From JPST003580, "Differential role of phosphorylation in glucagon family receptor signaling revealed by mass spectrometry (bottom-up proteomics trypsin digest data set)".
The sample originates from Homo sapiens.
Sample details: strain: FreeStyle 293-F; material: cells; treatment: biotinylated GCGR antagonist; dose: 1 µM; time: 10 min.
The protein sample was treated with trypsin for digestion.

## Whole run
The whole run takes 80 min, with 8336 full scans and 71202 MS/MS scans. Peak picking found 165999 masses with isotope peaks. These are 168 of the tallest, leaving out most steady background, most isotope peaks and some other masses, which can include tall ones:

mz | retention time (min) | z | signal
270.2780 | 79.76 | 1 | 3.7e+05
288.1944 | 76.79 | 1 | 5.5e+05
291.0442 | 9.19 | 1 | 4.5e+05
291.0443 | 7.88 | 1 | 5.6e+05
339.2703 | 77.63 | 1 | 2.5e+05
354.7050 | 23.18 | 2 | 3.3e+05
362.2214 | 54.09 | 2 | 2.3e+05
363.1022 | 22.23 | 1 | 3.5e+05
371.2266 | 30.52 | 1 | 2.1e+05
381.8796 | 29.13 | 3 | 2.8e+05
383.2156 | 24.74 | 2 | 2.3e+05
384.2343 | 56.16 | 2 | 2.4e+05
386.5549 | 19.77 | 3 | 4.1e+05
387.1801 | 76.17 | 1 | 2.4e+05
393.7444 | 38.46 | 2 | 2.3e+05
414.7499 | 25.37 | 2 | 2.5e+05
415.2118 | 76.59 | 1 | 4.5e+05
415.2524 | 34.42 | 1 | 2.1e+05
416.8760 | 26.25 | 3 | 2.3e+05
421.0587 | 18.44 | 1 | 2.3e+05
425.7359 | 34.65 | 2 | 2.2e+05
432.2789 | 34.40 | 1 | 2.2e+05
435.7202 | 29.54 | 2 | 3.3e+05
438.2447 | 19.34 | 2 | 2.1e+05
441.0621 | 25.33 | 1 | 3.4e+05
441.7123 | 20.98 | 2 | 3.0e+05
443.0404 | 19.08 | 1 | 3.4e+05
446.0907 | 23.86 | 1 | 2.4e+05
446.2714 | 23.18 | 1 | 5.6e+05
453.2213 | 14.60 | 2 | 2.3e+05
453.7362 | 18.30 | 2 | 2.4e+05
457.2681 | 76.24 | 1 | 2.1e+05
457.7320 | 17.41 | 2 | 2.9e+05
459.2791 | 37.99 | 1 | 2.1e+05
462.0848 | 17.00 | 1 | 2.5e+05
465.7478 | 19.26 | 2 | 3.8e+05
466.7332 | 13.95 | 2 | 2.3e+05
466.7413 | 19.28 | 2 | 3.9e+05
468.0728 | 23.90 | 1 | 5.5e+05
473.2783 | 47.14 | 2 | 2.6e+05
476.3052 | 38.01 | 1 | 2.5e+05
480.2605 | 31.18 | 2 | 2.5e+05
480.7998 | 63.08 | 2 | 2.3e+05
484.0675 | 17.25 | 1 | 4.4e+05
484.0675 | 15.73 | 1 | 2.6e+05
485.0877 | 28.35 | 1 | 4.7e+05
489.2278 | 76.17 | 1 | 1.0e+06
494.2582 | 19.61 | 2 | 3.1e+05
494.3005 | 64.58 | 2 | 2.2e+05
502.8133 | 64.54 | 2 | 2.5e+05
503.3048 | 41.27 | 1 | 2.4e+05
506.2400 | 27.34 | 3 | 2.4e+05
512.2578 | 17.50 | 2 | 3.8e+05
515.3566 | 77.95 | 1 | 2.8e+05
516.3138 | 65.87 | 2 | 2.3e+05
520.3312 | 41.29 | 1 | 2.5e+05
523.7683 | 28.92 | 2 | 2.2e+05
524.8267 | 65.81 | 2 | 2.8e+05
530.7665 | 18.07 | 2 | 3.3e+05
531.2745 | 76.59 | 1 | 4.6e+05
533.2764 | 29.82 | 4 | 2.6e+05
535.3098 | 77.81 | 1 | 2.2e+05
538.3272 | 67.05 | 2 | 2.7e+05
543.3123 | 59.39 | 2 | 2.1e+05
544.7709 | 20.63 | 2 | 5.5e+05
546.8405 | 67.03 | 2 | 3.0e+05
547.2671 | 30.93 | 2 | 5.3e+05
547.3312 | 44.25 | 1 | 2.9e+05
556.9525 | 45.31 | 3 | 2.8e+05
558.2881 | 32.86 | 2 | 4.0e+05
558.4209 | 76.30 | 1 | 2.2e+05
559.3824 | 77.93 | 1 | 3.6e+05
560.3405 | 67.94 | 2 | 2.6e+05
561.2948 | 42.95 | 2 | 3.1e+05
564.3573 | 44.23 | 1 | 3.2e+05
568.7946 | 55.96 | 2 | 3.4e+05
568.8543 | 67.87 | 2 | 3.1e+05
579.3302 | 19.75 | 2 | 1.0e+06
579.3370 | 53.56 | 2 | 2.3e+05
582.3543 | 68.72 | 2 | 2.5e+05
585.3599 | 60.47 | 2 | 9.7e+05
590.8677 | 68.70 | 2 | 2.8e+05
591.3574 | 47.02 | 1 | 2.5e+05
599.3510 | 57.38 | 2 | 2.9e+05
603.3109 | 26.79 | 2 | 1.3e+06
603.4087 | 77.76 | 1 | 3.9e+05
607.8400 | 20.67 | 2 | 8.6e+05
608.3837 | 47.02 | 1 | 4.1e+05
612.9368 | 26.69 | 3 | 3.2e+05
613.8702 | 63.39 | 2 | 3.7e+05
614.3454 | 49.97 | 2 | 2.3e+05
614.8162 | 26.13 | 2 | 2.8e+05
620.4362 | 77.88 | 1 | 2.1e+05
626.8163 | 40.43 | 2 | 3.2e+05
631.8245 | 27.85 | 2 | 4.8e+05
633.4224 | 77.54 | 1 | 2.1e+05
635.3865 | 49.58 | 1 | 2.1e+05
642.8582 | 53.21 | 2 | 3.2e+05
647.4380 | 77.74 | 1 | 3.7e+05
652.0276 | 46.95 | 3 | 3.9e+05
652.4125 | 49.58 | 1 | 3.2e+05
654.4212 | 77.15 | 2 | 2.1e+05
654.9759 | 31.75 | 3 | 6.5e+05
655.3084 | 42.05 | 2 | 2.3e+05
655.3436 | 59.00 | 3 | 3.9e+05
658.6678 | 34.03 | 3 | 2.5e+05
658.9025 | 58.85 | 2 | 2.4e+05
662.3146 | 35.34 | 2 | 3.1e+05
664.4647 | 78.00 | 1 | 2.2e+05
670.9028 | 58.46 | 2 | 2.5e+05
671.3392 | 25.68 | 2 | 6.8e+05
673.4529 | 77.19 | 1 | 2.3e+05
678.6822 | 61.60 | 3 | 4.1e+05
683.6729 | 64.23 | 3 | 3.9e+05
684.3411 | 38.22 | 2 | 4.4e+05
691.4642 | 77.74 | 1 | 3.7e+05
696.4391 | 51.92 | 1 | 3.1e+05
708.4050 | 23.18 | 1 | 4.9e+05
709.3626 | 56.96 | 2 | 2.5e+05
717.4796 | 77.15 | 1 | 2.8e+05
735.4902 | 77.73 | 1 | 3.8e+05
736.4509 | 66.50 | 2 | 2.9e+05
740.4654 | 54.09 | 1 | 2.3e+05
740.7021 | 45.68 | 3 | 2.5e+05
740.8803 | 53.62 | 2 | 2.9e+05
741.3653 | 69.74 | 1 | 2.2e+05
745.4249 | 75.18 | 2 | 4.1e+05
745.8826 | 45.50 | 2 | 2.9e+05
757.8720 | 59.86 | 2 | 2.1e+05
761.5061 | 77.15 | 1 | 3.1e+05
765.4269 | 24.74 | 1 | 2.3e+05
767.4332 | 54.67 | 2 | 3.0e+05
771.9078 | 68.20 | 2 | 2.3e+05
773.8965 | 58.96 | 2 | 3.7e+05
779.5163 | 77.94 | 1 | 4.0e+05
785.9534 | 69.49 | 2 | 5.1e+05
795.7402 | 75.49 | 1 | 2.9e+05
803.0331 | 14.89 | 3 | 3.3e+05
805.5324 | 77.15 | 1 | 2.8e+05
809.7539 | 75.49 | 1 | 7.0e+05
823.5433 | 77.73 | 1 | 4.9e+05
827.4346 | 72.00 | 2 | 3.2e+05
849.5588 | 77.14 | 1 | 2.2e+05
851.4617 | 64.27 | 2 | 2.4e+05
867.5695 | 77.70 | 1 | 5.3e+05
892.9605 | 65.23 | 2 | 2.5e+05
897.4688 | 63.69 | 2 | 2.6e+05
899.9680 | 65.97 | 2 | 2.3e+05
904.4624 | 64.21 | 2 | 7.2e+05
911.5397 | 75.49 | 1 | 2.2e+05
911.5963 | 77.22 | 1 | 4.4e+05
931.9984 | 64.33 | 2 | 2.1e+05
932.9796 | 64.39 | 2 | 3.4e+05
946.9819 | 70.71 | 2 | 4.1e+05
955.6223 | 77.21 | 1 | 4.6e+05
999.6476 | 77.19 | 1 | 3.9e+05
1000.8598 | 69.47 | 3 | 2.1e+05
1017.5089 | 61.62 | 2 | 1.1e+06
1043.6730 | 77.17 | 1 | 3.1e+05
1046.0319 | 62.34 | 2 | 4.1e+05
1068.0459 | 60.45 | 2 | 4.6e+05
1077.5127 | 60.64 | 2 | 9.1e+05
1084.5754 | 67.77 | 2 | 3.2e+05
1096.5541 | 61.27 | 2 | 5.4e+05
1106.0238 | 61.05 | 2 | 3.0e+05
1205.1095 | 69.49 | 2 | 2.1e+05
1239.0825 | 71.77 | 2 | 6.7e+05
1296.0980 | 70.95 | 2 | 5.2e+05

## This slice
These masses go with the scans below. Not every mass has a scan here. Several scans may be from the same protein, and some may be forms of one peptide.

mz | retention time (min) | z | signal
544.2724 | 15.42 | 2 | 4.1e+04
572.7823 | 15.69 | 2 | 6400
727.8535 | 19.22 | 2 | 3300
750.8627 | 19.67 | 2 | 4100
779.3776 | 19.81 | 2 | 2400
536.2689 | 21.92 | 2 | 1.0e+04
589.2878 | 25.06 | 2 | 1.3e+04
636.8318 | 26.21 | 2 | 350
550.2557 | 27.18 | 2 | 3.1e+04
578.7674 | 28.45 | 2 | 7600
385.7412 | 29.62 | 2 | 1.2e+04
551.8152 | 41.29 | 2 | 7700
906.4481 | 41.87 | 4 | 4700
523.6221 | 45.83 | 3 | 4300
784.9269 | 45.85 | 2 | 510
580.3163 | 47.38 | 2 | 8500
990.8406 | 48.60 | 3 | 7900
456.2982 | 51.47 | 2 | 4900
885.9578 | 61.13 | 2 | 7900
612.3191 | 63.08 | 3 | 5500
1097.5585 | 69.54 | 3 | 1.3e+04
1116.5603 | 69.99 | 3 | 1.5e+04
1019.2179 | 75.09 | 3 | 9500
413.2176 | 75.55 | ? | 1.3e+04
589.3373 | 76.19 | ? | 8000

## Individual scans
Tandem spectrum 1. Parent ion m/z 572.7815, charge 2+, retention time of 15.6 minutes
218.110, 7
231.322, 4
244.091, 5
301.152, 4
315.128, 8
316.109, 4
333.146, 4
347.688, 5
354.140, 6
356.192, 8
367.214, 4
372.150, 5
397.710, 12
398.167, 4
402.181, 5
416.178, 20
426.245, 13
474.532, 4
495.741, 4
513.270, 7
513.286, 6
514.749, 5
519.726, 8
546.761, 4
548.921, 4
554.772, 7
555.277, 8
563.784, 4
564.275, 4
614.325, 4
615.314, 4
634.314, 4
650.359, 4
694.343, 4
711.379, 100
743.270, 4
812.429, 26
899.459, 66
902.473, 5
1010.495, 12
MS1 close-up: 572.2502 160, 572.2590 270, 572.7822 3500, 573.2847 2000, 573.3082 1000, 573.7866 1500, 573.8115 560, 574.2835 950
Best hit: [Carbamidomethyl]-STSTPTSPGPR
Assignment confidence: 0.70
Next best: something unlisted, 0.30
Peak assignments:
a2	218.110
b3-H2O	315.128
b3	333.146
y7²⁺	356.192
y8-H2O²⁺	397.710
b4-H2O	416.178
y4	426.245
y5	513.286
parent-H2O²⁺	563.784
parent-NH3²⁺	564.275
y6	614.325
y7-NH3	694.343
y7	711.379
y8	812.429
y9	899.459

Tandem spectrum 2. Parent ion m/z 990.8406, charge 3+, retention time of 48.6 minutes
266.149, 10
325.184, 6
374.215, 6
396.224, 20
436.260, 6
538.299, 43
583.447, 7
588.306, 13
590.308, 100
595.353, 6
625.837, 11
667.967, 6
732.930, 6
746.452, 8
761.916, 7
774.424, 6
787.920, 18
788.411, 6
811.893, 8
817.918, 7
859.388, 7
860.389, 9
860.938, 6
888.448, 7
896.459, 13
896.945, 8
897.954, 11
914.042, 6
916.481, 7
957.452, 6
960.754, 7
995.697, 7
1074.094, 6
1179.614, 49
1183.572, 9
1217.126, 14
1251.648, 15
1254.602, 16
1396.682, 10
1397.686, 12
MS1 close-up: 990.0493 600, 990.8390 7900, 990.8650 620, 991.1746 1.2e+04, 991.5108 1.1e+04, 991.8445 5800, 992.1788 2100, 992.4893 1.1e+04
Best hit: no confident match

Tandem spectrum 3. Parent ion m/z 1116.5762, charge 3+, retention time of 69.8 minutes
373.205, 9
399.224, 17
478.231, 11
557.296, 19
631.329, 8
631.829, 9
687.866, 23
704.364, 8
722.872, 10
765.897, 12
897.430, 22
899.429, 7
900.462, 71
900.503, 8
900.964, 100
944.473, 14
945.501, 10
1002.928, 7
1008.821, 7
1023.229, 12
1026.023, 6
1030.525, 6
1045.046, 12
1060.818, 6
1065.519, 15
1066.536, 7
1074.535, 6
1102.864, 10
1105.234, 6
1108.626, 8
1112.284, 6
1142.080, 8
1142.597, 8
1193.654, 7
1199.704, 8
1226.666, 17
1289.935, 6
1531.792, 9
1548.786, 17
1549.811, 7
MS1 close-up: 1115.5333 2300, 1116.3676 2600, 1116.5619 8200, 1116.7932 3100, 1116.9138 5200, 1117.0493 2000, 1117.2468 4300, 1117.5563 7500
Best hit: [Carbamidomethyl]-ILDPNTGEPAPVLSSPPPADVSTFLAFPSPEK
Assignment confidence: 0.40
Next best: something unlisted, 0.60
Peak assignments:
y3	373.205
b3	399.224
internal PPPAD	478.231
y5	557.296
y6	704.364
b8	897.430
y17²⁺	900.462
y17²⁺ 13C	900.964
b10	1065.519
b15	1548.786

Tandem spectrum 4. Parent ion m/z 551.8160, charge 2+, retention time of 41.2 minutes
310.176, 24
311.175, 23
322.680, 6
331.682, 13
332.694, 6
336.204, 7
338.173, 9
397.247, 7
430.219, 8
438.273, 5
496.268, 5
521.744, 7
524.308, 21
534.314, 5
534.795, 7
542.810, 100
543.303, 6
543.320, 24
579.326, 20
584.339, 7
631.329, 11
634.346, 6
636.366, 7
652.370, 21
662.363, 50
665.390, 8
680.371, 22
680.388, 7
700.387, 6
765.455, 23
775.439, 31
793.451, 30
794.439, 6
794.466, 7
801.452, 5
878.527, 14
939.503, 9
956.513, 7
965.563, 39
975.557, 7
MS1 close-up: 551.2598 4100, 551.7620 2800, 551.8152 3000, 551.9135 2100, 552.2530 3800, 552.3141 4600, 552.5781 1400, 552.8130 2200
Best hit: HSLLQTLYK
Assignment confidence: 0.99
Peak assignments:
y2	310.176
b6-H2O²⁺	331.682
y4	524.308
parent-H2O²⁺	542.810
parent-NH3²⁺	543.303
b5	579.326
y5-H2O	634.346
y5	652.370
b6-H2O	662.363
b6	680.371
y6	765.455
b7-H2O	775.439
b7	793.451
y7	878.527
b8-NH3	939.503
b8	956.513
y8	965.563

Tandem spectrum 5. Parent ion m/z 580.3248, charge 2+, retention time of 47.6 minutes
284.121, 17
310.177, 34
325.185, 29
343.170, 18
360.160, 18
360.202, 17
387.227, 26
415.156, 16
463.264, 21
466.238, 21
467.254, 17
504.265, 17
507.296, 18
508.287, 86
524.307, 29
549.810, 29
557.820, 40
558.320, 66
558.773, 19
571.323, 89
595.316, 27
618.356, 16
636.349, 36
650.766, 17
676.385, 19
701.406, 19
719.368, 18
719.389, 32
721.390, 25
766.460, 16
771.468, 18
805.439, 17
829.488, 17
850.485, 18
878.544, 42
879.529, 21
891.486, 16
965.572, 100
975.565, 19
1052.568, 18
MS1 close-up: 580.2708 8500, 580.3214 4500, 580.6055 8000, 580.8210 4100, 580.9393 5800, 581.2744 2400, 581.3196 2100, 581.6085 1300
Compared with scan 4, the neutral mass is about 57.02 Da heavier. Shared peaks include scan 4's y2, y4, y7 and y8. Moved by the same mass: that scan's b5 to 636.349, b7 to 850.485.
Best hit: [Carbamidomethyl]-HSLLQTLYK
Assignment confidence: 0.50
Next best: H[Carbamidomethyl]SLLQTLYK, 0.40
Peak assignments, taking the likeliest candidate:
y2	310.177
b6-H2O²⁺	360.202
b4	508.287
y4	524.307
parent-H2O²⁺	571.323
b5	636.349
b6-H2O	719.389
b7	850.485
y7	878.544
y8	965.572

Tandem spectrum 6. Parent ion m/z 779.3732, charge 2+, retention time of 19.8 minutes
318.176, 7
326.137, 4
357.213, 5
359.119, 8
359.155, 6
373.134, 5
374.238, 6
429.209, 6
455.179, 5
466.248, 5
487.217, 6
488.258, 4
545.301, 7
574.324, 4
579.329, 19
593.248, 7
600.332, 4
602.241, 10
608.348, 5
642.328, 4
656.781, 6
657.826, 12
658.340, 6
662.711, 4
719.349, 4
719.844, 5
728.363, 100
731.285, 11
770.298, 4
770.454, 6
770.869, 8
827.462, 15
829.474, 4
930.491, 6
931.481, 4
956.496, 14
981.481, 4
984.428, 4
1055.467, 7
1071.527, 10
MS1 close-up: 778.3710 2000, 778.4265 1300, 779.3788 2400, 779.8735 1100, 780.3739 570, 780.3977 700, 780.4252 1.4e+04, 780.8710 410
Best hit: [Carbamidomethyl]-GEDKDEGPVAEQVK
Assignment confidence: 0.70
Next best: something unlisted, 0.30
Peak assignments:
y3-NH3	357.213
b3	359.119
internal DKD	359.155
y3	374.238
b4	487.217
y5	574.324
b5	602.241
b12²⁺	656.781
y12²⁺	657.826
b6	731.285
b7-H2O	770.298
y7	770.454
parent-NH3²⁺	770.869
y8	827.462
y9	956.496
b9	984.428
b10	1055.467
y10	1071.527

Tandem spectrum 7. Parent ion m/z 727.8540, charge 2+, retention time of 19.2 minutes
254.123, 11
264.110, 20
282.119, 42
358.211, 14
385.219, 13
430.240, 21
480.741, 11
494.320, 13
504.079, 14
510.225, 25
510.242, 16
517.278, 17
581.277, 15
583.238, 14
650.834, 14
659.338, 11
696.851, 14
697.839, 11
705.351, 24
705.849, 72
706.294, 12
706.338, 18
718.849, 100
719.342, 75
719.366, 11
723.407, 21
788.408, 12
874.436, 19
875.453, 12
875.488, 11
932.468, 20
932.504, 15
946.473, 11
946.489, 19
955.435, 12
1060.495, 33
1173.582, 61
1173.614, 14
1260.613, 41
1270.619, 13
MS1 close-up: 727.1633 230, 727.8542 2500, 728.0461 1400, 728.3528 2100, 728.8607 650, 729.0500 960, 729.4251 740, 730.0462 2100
Best hit: H[Carbamidomethyl]SLDASQGTATGPR
Assignment confidence: 0.70
Next best: [Carbamidomethyl]-HSLDASQGTATGPR, 0.15
Peak assignments, taking the likeliest candidate:
a2	254.123
b2-H2O	264.110
b2	282.119
y4	430.240
b4	510.225
y7	659.338
parent-H2O²⁺	718.849
parent-NH3²⁺	719.342
y9	874.436
y11	1060.495
y12	1173.582
y13	1260.613

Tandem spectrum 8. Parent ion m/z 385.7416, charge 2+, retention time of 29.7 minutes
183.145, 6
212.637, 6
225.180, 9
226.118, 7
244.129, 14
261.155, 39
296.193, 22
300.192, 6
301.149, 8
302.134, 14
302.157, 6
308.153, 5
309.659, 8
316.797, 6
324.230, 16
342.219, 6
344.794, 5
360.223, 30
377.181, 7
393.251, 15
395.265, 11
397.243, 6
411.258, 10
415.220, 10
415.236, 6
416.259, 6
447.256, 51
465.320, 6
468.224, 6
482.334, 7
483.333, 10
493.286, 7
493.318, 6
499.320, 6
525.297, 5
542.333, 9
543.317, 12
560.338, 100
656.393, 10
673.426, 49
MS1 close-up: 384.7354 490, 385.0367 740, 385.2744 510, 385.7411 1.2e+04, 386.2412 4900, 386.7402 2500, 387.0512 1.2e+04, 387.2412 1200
Best hit: PLLSVNK
Assignment confidence: 0.99
Peak assignments:
y2-NH3	244.129
y2	261.155
internal LSV	300.192
internal SVN	301.149
b3	324.230
y3	360.223
b4-H2O	393.251
b4	411.258
y4	447.256
y5-H2O	542.333
y5-NH3	543.317
y5	560.338
y6-NH3	656.393
y6	673.426

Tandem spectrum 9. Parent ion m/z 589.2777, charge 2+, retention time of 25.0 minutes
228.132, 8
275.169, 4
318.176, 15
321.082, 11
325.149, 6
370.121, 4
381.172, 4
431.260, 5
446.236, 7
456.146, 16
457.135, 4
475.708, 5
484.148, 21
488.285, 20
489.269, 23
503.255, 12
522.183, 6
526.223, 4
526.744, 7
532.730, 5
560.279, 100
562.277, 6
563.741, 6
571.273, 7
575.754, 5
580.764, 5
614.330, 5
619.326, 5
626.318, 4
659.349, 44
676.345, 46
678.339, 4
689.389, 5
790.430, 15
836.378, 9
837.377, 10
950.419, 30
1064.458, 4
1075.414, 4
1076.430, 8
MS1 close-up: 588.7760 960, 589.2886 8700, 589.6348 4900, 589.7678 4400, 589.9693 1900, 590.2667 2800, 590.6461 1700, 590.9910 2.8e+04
Best hit: LNNC[Carbamidomethyl]GMGIGGGK
Assignment confidence: 0.99
Peak assignments:
b2	228.132
y4	318.176
b3-NH3	325.149
y5	431.260
y10²⁺	475.708
y6	488.285
y11²⁺	532.730
parent-NH3²⁺	580.764
y7	619.326
y8	676.345
y9	836.378
y10	950.419
y11	1064.458

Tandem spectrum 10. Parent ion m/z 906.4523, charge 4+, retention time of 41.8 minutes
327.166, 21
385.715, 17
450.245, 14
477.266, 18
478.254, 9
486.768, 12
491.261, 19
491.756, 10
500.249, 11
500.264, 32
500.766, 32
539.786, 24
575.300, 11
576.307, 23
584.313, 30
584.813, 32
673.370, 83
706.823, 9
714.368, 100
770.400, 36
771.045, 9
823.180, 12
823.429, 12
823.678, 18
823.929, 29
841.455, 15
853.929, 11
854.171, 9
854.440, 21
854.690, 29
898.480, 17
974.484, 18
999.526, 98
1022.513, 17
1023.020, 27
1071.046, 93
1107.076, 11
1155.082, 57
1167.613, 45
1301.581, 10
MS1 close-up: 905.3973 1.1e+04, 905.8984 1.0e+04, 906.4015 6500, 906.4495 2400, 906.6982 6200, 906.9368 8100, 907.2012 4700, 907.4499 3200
Best hit: LEFWTQQSVTVPQELEMVRDHLN[Deamidated]AFLEFSK
Assignment confidence: 0.35
Next best: something unlisted, 0.65
Peak assignments:
y6²⁺	385.715
y6	770.400
y7-H2O	823.429
y7	841.455
y14²⁺	854.440

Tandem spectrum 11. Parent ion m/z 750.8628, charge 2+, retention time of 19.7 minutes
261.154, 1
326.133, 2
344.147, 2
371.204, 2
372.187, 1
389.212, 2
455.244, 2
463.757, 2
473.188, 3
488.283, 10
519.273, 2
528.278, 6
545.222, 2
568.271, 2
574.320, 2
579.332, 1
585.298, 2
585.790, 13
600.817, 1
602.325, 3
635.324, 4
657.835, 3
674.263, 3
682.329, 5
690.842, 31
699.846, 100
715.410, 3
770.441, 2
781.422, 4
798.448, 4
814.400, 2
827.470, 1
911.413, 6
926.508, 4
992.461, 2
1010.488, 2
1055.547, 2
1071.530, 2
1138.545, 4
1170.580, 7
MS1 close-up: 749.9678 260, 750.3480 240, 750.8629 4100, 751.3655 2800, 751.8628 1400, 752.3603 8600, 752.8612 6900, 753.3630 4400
Best hit: GEDKDEGPVAEQVK
Assignment confidence: 0.90
Peak assignments:
b5	545.222
y5	574.320
y12²⁺	657.835
b6	674.263
y7	770.441
y8	827.470
y10	1071.530

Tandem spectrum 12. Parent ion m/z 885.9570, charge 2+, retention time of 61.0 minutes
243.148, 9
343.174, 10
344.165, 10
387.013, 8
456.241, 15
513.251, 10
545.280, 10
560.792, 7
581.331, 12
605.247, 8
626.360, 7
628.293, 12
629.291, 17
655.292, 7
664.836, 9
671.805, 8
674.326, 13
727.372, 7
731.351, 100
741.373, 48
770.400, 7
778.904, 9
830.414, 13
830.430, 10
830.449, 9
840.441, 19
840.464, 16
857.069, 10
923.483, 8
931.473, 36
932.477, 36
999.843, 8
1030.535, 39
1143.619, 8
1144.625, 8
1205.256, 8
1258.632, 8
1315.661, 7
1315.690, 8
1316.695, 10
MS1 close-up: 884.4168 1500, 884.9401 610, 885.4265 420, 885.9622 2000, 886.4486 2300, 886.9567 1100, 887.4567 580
Best hit: DVQIGDIVTVGEC[Carbamidomethyl]RPL
Assignment confidence: 0.99
Peak assignments:
b4	456.241
y4	545.280
b6	628.293
y5	674.326
y6	731.351
b7	741.373
y14-NH3²⁺	770.400
y14²⁺	778.904
y7	830.414
b8	840.441
b9-H2O	923.483
y8	931.473
y8 13C	932.477
y9	1030.535
y10	1143.619
y10 13C	1144.625
y11	1258.632
y12	1315.661

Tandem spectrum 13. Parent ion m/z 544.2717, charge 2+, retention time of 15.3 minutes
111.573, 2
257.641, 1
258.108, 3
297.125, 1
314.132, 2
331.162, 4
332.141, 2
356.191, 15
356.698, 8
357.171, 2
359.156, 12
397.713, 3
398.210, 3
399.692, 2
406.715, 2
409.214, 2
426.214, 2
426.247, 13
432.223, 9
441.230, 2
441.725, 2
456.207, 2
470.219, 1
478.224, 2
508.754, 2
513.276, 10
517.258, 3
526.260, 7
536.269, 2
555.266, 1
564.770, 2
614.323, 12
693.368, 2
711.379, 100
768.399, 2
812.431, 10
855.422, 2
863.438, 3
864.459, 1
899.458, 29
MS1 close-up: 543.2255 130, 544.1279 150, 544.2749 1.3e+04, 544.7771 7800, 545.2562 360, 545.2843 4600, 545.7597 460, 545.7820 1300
Best hit: STSTPTSPGPR
Assignment confidence: 0.99
Peak assignments:
b3-H2O	258.108
y7²⁺	356.191
b4-H2O	359.156
y8-H2O²⁺	397.713
y8-NH3²⁺	398.210
y8²⁺	406.715
y4-NH3	409.214
y4	426.247
y9-H2O²⁺	441.230
y9-NH3²⁺	441.725
b5-H2O	456.207
y5	513.276
y6	614.323
y7-H2O	693.368
y7	711.379
y8	812.431
y9	899.458

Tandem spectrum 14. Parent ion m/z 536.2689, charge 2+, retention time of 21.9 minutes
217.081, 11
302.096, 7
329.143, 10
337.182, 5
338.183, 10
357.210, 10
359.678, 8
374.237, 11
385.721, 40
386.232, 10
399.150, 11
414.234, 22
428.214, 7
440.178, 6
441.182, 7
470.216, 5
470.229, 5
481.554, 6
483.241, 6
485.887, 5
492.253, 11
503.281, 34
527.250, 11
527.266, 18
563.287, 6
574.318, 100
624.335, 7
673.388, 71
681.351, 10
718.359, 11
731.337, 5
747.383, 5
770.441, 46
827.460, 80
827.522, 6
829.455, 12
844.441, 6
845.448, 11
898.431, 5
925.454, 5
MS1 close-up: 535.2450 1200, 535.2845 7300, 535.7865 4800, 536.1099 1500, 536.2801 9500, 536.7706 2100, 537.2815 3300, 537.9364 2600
Relative to scan 11, this peptide measures about 429.19 Da lighter. Recurring here: scan 11's y5, y7 and y8.
Best hit: DEGPVAEQVK
Assignment confidence: 0.99
Peak assignments:
a2	217.081
b3	302.096
internal AEQ	329.143
y3-NH3	357.210
y3	374.237
y7²⁺	385.721
b4	399.150
y8²⁺	414.234
internal VAEQ	428.214
y4	503.281
parent-H2O²⁺	527.266
y5	574.318
internal PVAEQV	624.335
y6	673.388
y7	770.441
y8	827.460

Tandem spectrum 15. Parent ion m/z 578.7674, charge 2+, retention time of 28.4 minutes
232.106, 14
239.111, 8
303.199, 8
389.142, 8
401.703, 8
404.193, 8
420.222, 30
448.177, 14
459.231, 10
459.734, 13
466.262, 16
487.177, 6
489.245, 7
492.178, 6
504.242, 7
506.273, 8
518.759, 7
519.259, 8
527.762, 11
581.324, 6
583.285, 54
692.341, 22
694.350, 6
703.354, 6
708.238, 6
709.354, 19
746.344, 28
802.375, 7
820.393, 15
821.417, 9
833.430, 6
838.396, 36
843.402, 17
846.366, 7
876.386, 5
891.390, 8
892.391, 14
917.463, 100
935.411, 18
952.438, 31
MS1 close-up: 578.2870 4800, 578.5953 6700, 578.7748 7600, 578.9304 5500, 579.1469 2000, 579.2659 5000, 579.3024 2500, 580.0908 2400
Best hit: [Carbamidomethyl]-FNEENYGVK
Assignment confidence: 0.90
Peak assignments:
y3	303.199
b3	448.177
y4	466.262
internal NEEN	487.177
y6	709.354
y7-H2O	820.393
y7	838.396
y8-NH3	935.411
y8	952.438

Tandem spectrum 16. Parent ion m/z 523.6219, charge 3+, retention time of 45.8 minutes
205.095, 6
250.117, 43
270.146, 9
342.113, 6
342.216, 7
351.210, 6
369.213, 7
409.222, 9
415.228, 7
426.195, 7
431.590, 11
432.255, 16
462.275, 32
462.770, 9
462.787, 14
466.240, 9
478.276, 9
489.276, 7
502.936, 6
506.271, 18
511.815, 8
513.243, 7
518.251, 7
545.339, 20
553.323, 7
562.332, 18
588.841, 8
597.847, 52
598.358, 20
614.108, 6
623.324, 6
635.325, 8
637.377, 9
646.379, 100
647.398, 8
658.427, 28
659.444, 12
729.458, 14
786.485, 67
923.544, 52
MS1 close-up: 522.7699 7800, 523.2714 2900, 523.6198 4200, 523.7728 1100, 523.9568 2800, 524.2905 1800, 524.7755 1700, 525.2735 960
Best hit: NYPATVHGALLSGLR
Assignment confidence: 0.99
Peak assignments:
a2	250.117
internal PAT	270.146
internal PATV	369.213
internal ATVH	409.222
y4-NH3	415.228
y4	432.255
y9²⁺	462.275
internal PATVH	506.271
y10²⁺	511.815
y5	545.339
y11-H2O²⁺	553.323
y11²⁺	562.332
y12-H2O²⁺	588.841
y12²⁺	597.847
y13-H2O²⁺	637.377
y13²⁺	646.379
y6	658.427
y7	729.458
y8	786.485
y9	923.544

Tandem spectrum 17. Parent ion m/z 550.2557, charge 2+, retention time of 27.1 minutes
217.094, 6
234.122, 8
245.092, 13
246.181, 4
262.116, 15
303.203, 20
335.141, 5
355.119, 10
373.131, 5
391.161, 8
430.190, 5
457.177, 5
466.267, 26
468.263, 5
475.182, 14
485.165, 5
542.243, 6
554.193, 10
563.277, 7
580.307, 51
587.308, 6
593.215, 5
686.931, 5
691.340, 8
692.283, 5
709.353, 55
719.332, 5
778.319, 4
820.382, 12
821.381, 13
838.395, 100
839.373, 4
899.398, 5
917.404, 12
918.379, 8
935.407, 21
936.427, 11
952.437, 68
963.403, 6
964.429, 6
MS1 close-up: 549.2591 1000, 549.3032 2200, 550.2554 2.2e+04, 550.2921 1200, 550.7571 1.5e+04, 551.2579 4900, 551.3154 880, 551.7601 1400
Relative to scan 15, the neutral mass is about 57.02 Da lighter. Shared peaks include scan 15's y3, y4, y6, y7 and y8. Shifted by that mass: that scan's b3 to 391.161.
Best hit: FNEENYGVK
Assignment confidence: 0.99
Peak assignments:
a2	234.122
b2-NH3	245.092
y2	246.181
b2	262.116
y3	303.203
b3	391.161
y4	466.267
y5-NH3	563.277
y5	580.307
y6-H2O	691.340
y6	709.353
y7-H2O	820.382
y7	838.395
y8	952.437

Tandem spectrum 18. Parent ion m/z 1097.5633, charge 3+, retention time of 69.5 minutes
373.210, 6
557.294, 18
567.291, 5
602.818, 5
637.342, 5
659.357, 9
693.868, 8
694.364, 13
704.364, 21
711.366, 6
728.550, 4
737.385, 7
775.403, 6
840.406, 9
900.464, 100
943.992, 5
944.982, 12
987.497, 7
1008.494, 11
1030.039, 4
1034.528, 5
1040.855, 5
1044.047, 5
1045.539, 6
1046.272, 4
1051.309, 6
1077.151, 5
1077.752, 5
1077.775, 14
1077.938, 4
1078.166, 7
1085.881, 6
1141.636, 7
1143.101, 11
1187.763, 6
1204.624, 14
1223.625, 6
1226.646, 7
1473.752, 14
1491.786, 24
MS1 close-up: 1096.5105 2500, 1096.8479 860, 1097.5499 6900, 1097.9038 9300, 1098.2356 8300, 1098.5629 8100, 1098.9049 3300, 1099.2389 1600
Best hit: ILDPNTGEPAPVLSSPPPADVSTFLAFPSPEK
Assignment confidence: 0.90
Peak assignments:
y3	373.210
y5	557.294
y6	704.364
b7	711.366
y7	775.403
b8	840.406
y17²⁺	900.464
y18²⁺	943.992
y19²⁺	987.497
b10	1008.494
y20²⁺	1044.047
b12	1204.624
y11	1223.625
b15-H2O	1473.752
b15	1491.786

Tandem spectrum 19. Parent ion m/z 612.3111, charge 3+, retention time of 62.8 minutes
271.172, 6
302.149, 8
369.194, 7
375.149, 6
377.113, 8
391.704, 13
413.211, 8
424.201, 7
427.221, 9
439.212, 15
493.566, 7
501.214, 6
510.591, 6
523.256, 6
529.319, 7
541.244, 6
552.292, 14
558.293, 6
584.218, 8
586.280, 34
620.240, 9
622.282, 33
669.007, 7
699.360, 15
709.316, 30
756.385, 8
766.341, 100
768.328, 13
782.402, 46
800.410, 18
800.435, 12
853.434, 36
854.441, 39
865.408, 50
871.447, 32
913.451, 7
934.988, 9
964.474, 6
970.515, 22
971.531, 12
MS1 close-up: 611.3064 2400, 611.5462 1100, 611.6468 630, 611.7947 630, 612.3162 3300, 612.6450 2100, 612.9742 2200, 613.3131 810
Best hit: [Carbamidomethyl]-MLHFLTAVVGSTC[Carbamidomethyl]DVK
Assignment confidence: 0.60
Next best: MLH[Carbamidomethyl]FLTAVVGSTC[Carbamidomethyl]DVK, 0.10; something unlisted, 0.30
Peak assignments, taking the likeliest candidate:
b2	302.149
internal TC[Carbamidomethyl]D	377.113
b6-H2O²⁺	391.704
y8-H2O²⁺	424.201
b7-H2O²⁺	427.221
b3	439.212
b4	586.280
y5	622.282
b5	699.360
y6	709.316
y7	766.341
b6-H2O	782.402
b6	800.410
b7-H2O	853.434
b7-H2O 13C	854.441
y8	865.408
b7	871.447
y9	964.474
b8	970.515

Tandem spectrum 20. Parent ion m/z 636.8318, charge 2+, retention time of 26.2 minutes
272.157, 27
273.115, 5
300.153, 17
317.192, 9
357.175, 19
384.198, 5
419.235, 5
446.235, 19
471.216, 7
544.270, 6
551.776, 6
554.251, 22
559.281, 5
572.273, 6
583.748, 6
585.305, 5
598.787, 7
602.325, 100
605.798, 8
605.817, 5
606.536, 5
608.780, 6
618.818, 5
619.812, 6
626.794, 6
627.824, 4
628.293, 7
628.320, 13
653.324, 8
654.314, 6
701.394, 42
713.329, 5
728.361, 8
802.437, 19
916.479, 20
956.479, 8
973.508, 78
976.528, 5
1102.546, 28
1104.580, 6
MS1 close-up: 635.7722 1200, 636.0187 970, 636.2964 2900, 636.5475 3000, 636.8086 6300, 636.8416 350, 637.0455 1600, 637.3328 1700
Best hit: [Carbamidomethyl]-LEGNTVGVEAAR
Assignment confidence: 0.85
Next best: something unlisted, 0.15
Peak assignments:
a2	272.157
b2	300.153
y3	317.192
b3	357.175
y4	446.235
b4	471.216
a5	544.270
y11²⁺	551.776
b5-H2O	554.251
b5	572.273
y6-NH3	585.305
y6	602.325
parent-H2O²⁺	627.824
parent-NH3²⁺	628.320
b6-H2O	653.324
b6-NH3	654.314
y7	701.394
b7	728.361
y8	802.437
y9	916.479
b9	956.479
y10	973.508
y11	1102.546

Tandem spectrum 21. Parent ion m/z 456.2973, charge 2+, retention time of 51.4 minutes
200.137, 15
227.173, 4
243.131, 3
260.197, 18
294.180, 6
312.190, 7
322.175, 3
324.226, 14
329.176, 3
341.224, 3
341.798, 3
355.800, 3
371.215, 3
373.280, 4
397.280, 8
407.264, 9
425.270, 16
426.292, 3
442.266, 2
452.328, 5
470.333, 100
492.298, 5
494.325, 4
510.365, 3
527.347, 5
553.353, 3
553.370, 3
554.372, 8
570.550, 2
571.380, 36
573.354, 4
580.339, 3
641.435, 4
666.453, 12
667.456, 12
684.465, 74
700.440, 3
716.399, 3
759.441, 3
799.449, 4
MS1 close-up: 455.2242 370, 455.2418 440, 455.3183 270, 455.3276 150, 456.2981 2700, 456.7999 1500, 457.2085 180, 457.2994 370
Best hit: [Carbamidomethyl]-GLLTPIIK
Assignment confidence: 0.70
Next best: something unlisted, 0.30
Peak assignments:
a2	200.137
internal LL	227.173
y2	260.197
internal LTP-H2O	294.180
internal LTP	312.190
internal PII	324.226
y3	373.280
b4	442.266
y4	470.333
y5-H2O	553.370
y5	571.380
y6-H2O	666.453
y6	684.465

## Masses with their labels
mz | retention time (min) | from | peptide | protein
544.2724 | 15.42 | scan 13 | STSTPTSPGPR | ATXN2L
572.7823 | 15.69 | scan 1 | [Carbamidomethyl]-STSTPTSPGPR (uncertain) | ATXN2L, if the peptide is right
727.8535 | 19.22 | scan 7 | H[Carbamidomethyl]SLDASQGTATGPR (site uncertain) | PDHX
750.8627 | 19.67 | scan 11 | GEDKDEGPVAEQVK | ATXN2L
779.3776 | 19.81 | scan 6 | [Carbamidomethyl]-GEDKDEGPVAEQVK (uncertain) | ATXN2L, if the peptide is right
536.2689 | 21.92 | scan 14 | DEGPVAEQVK | ATXN2L
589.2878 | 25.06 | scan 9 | LNNC[Carbamidomethyl]GMGIGGGK | RANGAP1
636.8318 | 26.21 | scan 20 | [Carbamidomethyl]-LEGNTVGVEAAR | RANGAP1
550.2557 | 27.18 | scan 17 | FNEENYGVK | ATXN2L
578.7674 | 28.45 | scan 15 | [Carbamidomethyl]-FNEENYGVK | ATXN2L
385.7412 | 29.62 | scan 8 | PLLSVNK | ATXN2L
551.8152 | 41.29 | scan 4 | HSLLQTLYK | RANGAP1
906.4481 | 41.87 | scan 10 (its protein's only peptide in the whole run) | LEFWTQQSVTVPQELEMVRDHLN[Deamidated]AFLEFSK (only a guess) | SYNE1, if the peptide is right (rests on one peptide)
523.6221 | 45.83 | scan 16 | NYPATVHGALLSGLR | KDM1A
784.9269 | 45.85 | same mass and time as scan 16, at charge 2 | NYPATVHGALLSGLR | KDM1A
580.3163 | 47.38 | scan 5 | [Carbamidomethyl]-HSLLQTLYK (site uncertain) | RANGAP1
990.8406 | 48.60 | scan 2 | unassigned | -
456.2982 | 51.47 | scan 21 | [Carbamidomethyl]-GLLTPIIK (uncertain) | PDHX, if the peptide is right
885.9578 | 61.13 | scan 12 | DVQIGDIVTVGEC[Carbamidomethyl]RPL | RPS11
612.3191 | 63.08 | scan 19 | [Carbamidomethyl]-MLHFLTAVVGSTC[Carbamidomethyl]DVK (uncertain) | ATXN2L, if the peptide is right
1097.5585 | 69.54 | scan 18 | ILDPNTGEPAPVLSSPPPADVSTFLAFPSPEK | RANGAP1
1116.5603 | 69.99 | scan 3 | [Carbamidomethyl]-ILDPNTGEPAPVLSSPPPADVSTFLAFPSPEK (only a guess) | RANGAP1, if the peptide is right
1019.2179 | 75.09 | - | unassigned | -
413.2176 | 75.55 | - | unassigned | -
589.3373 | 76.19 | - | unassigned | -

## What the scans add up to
- Scans 4, 5, 9, 18 and 20: 4 peptides of Ran GTPase-activating protein 1 (RANGAP1, P46060). These scans cover residues 56-67, 149-160, 414-445 and 578-586 of its 587 residues. Scan 3 may belong here too.
- Scans 8, 11, 13, 14, 15 and 17: 5 peptides of Ataxin-2-like protein (ATXN2L, Q8WWM7). These scans cover residues 259-267, 642-655 and 671-688 of its 1075 residues. Scans 1, 6 and 19 may belong here too.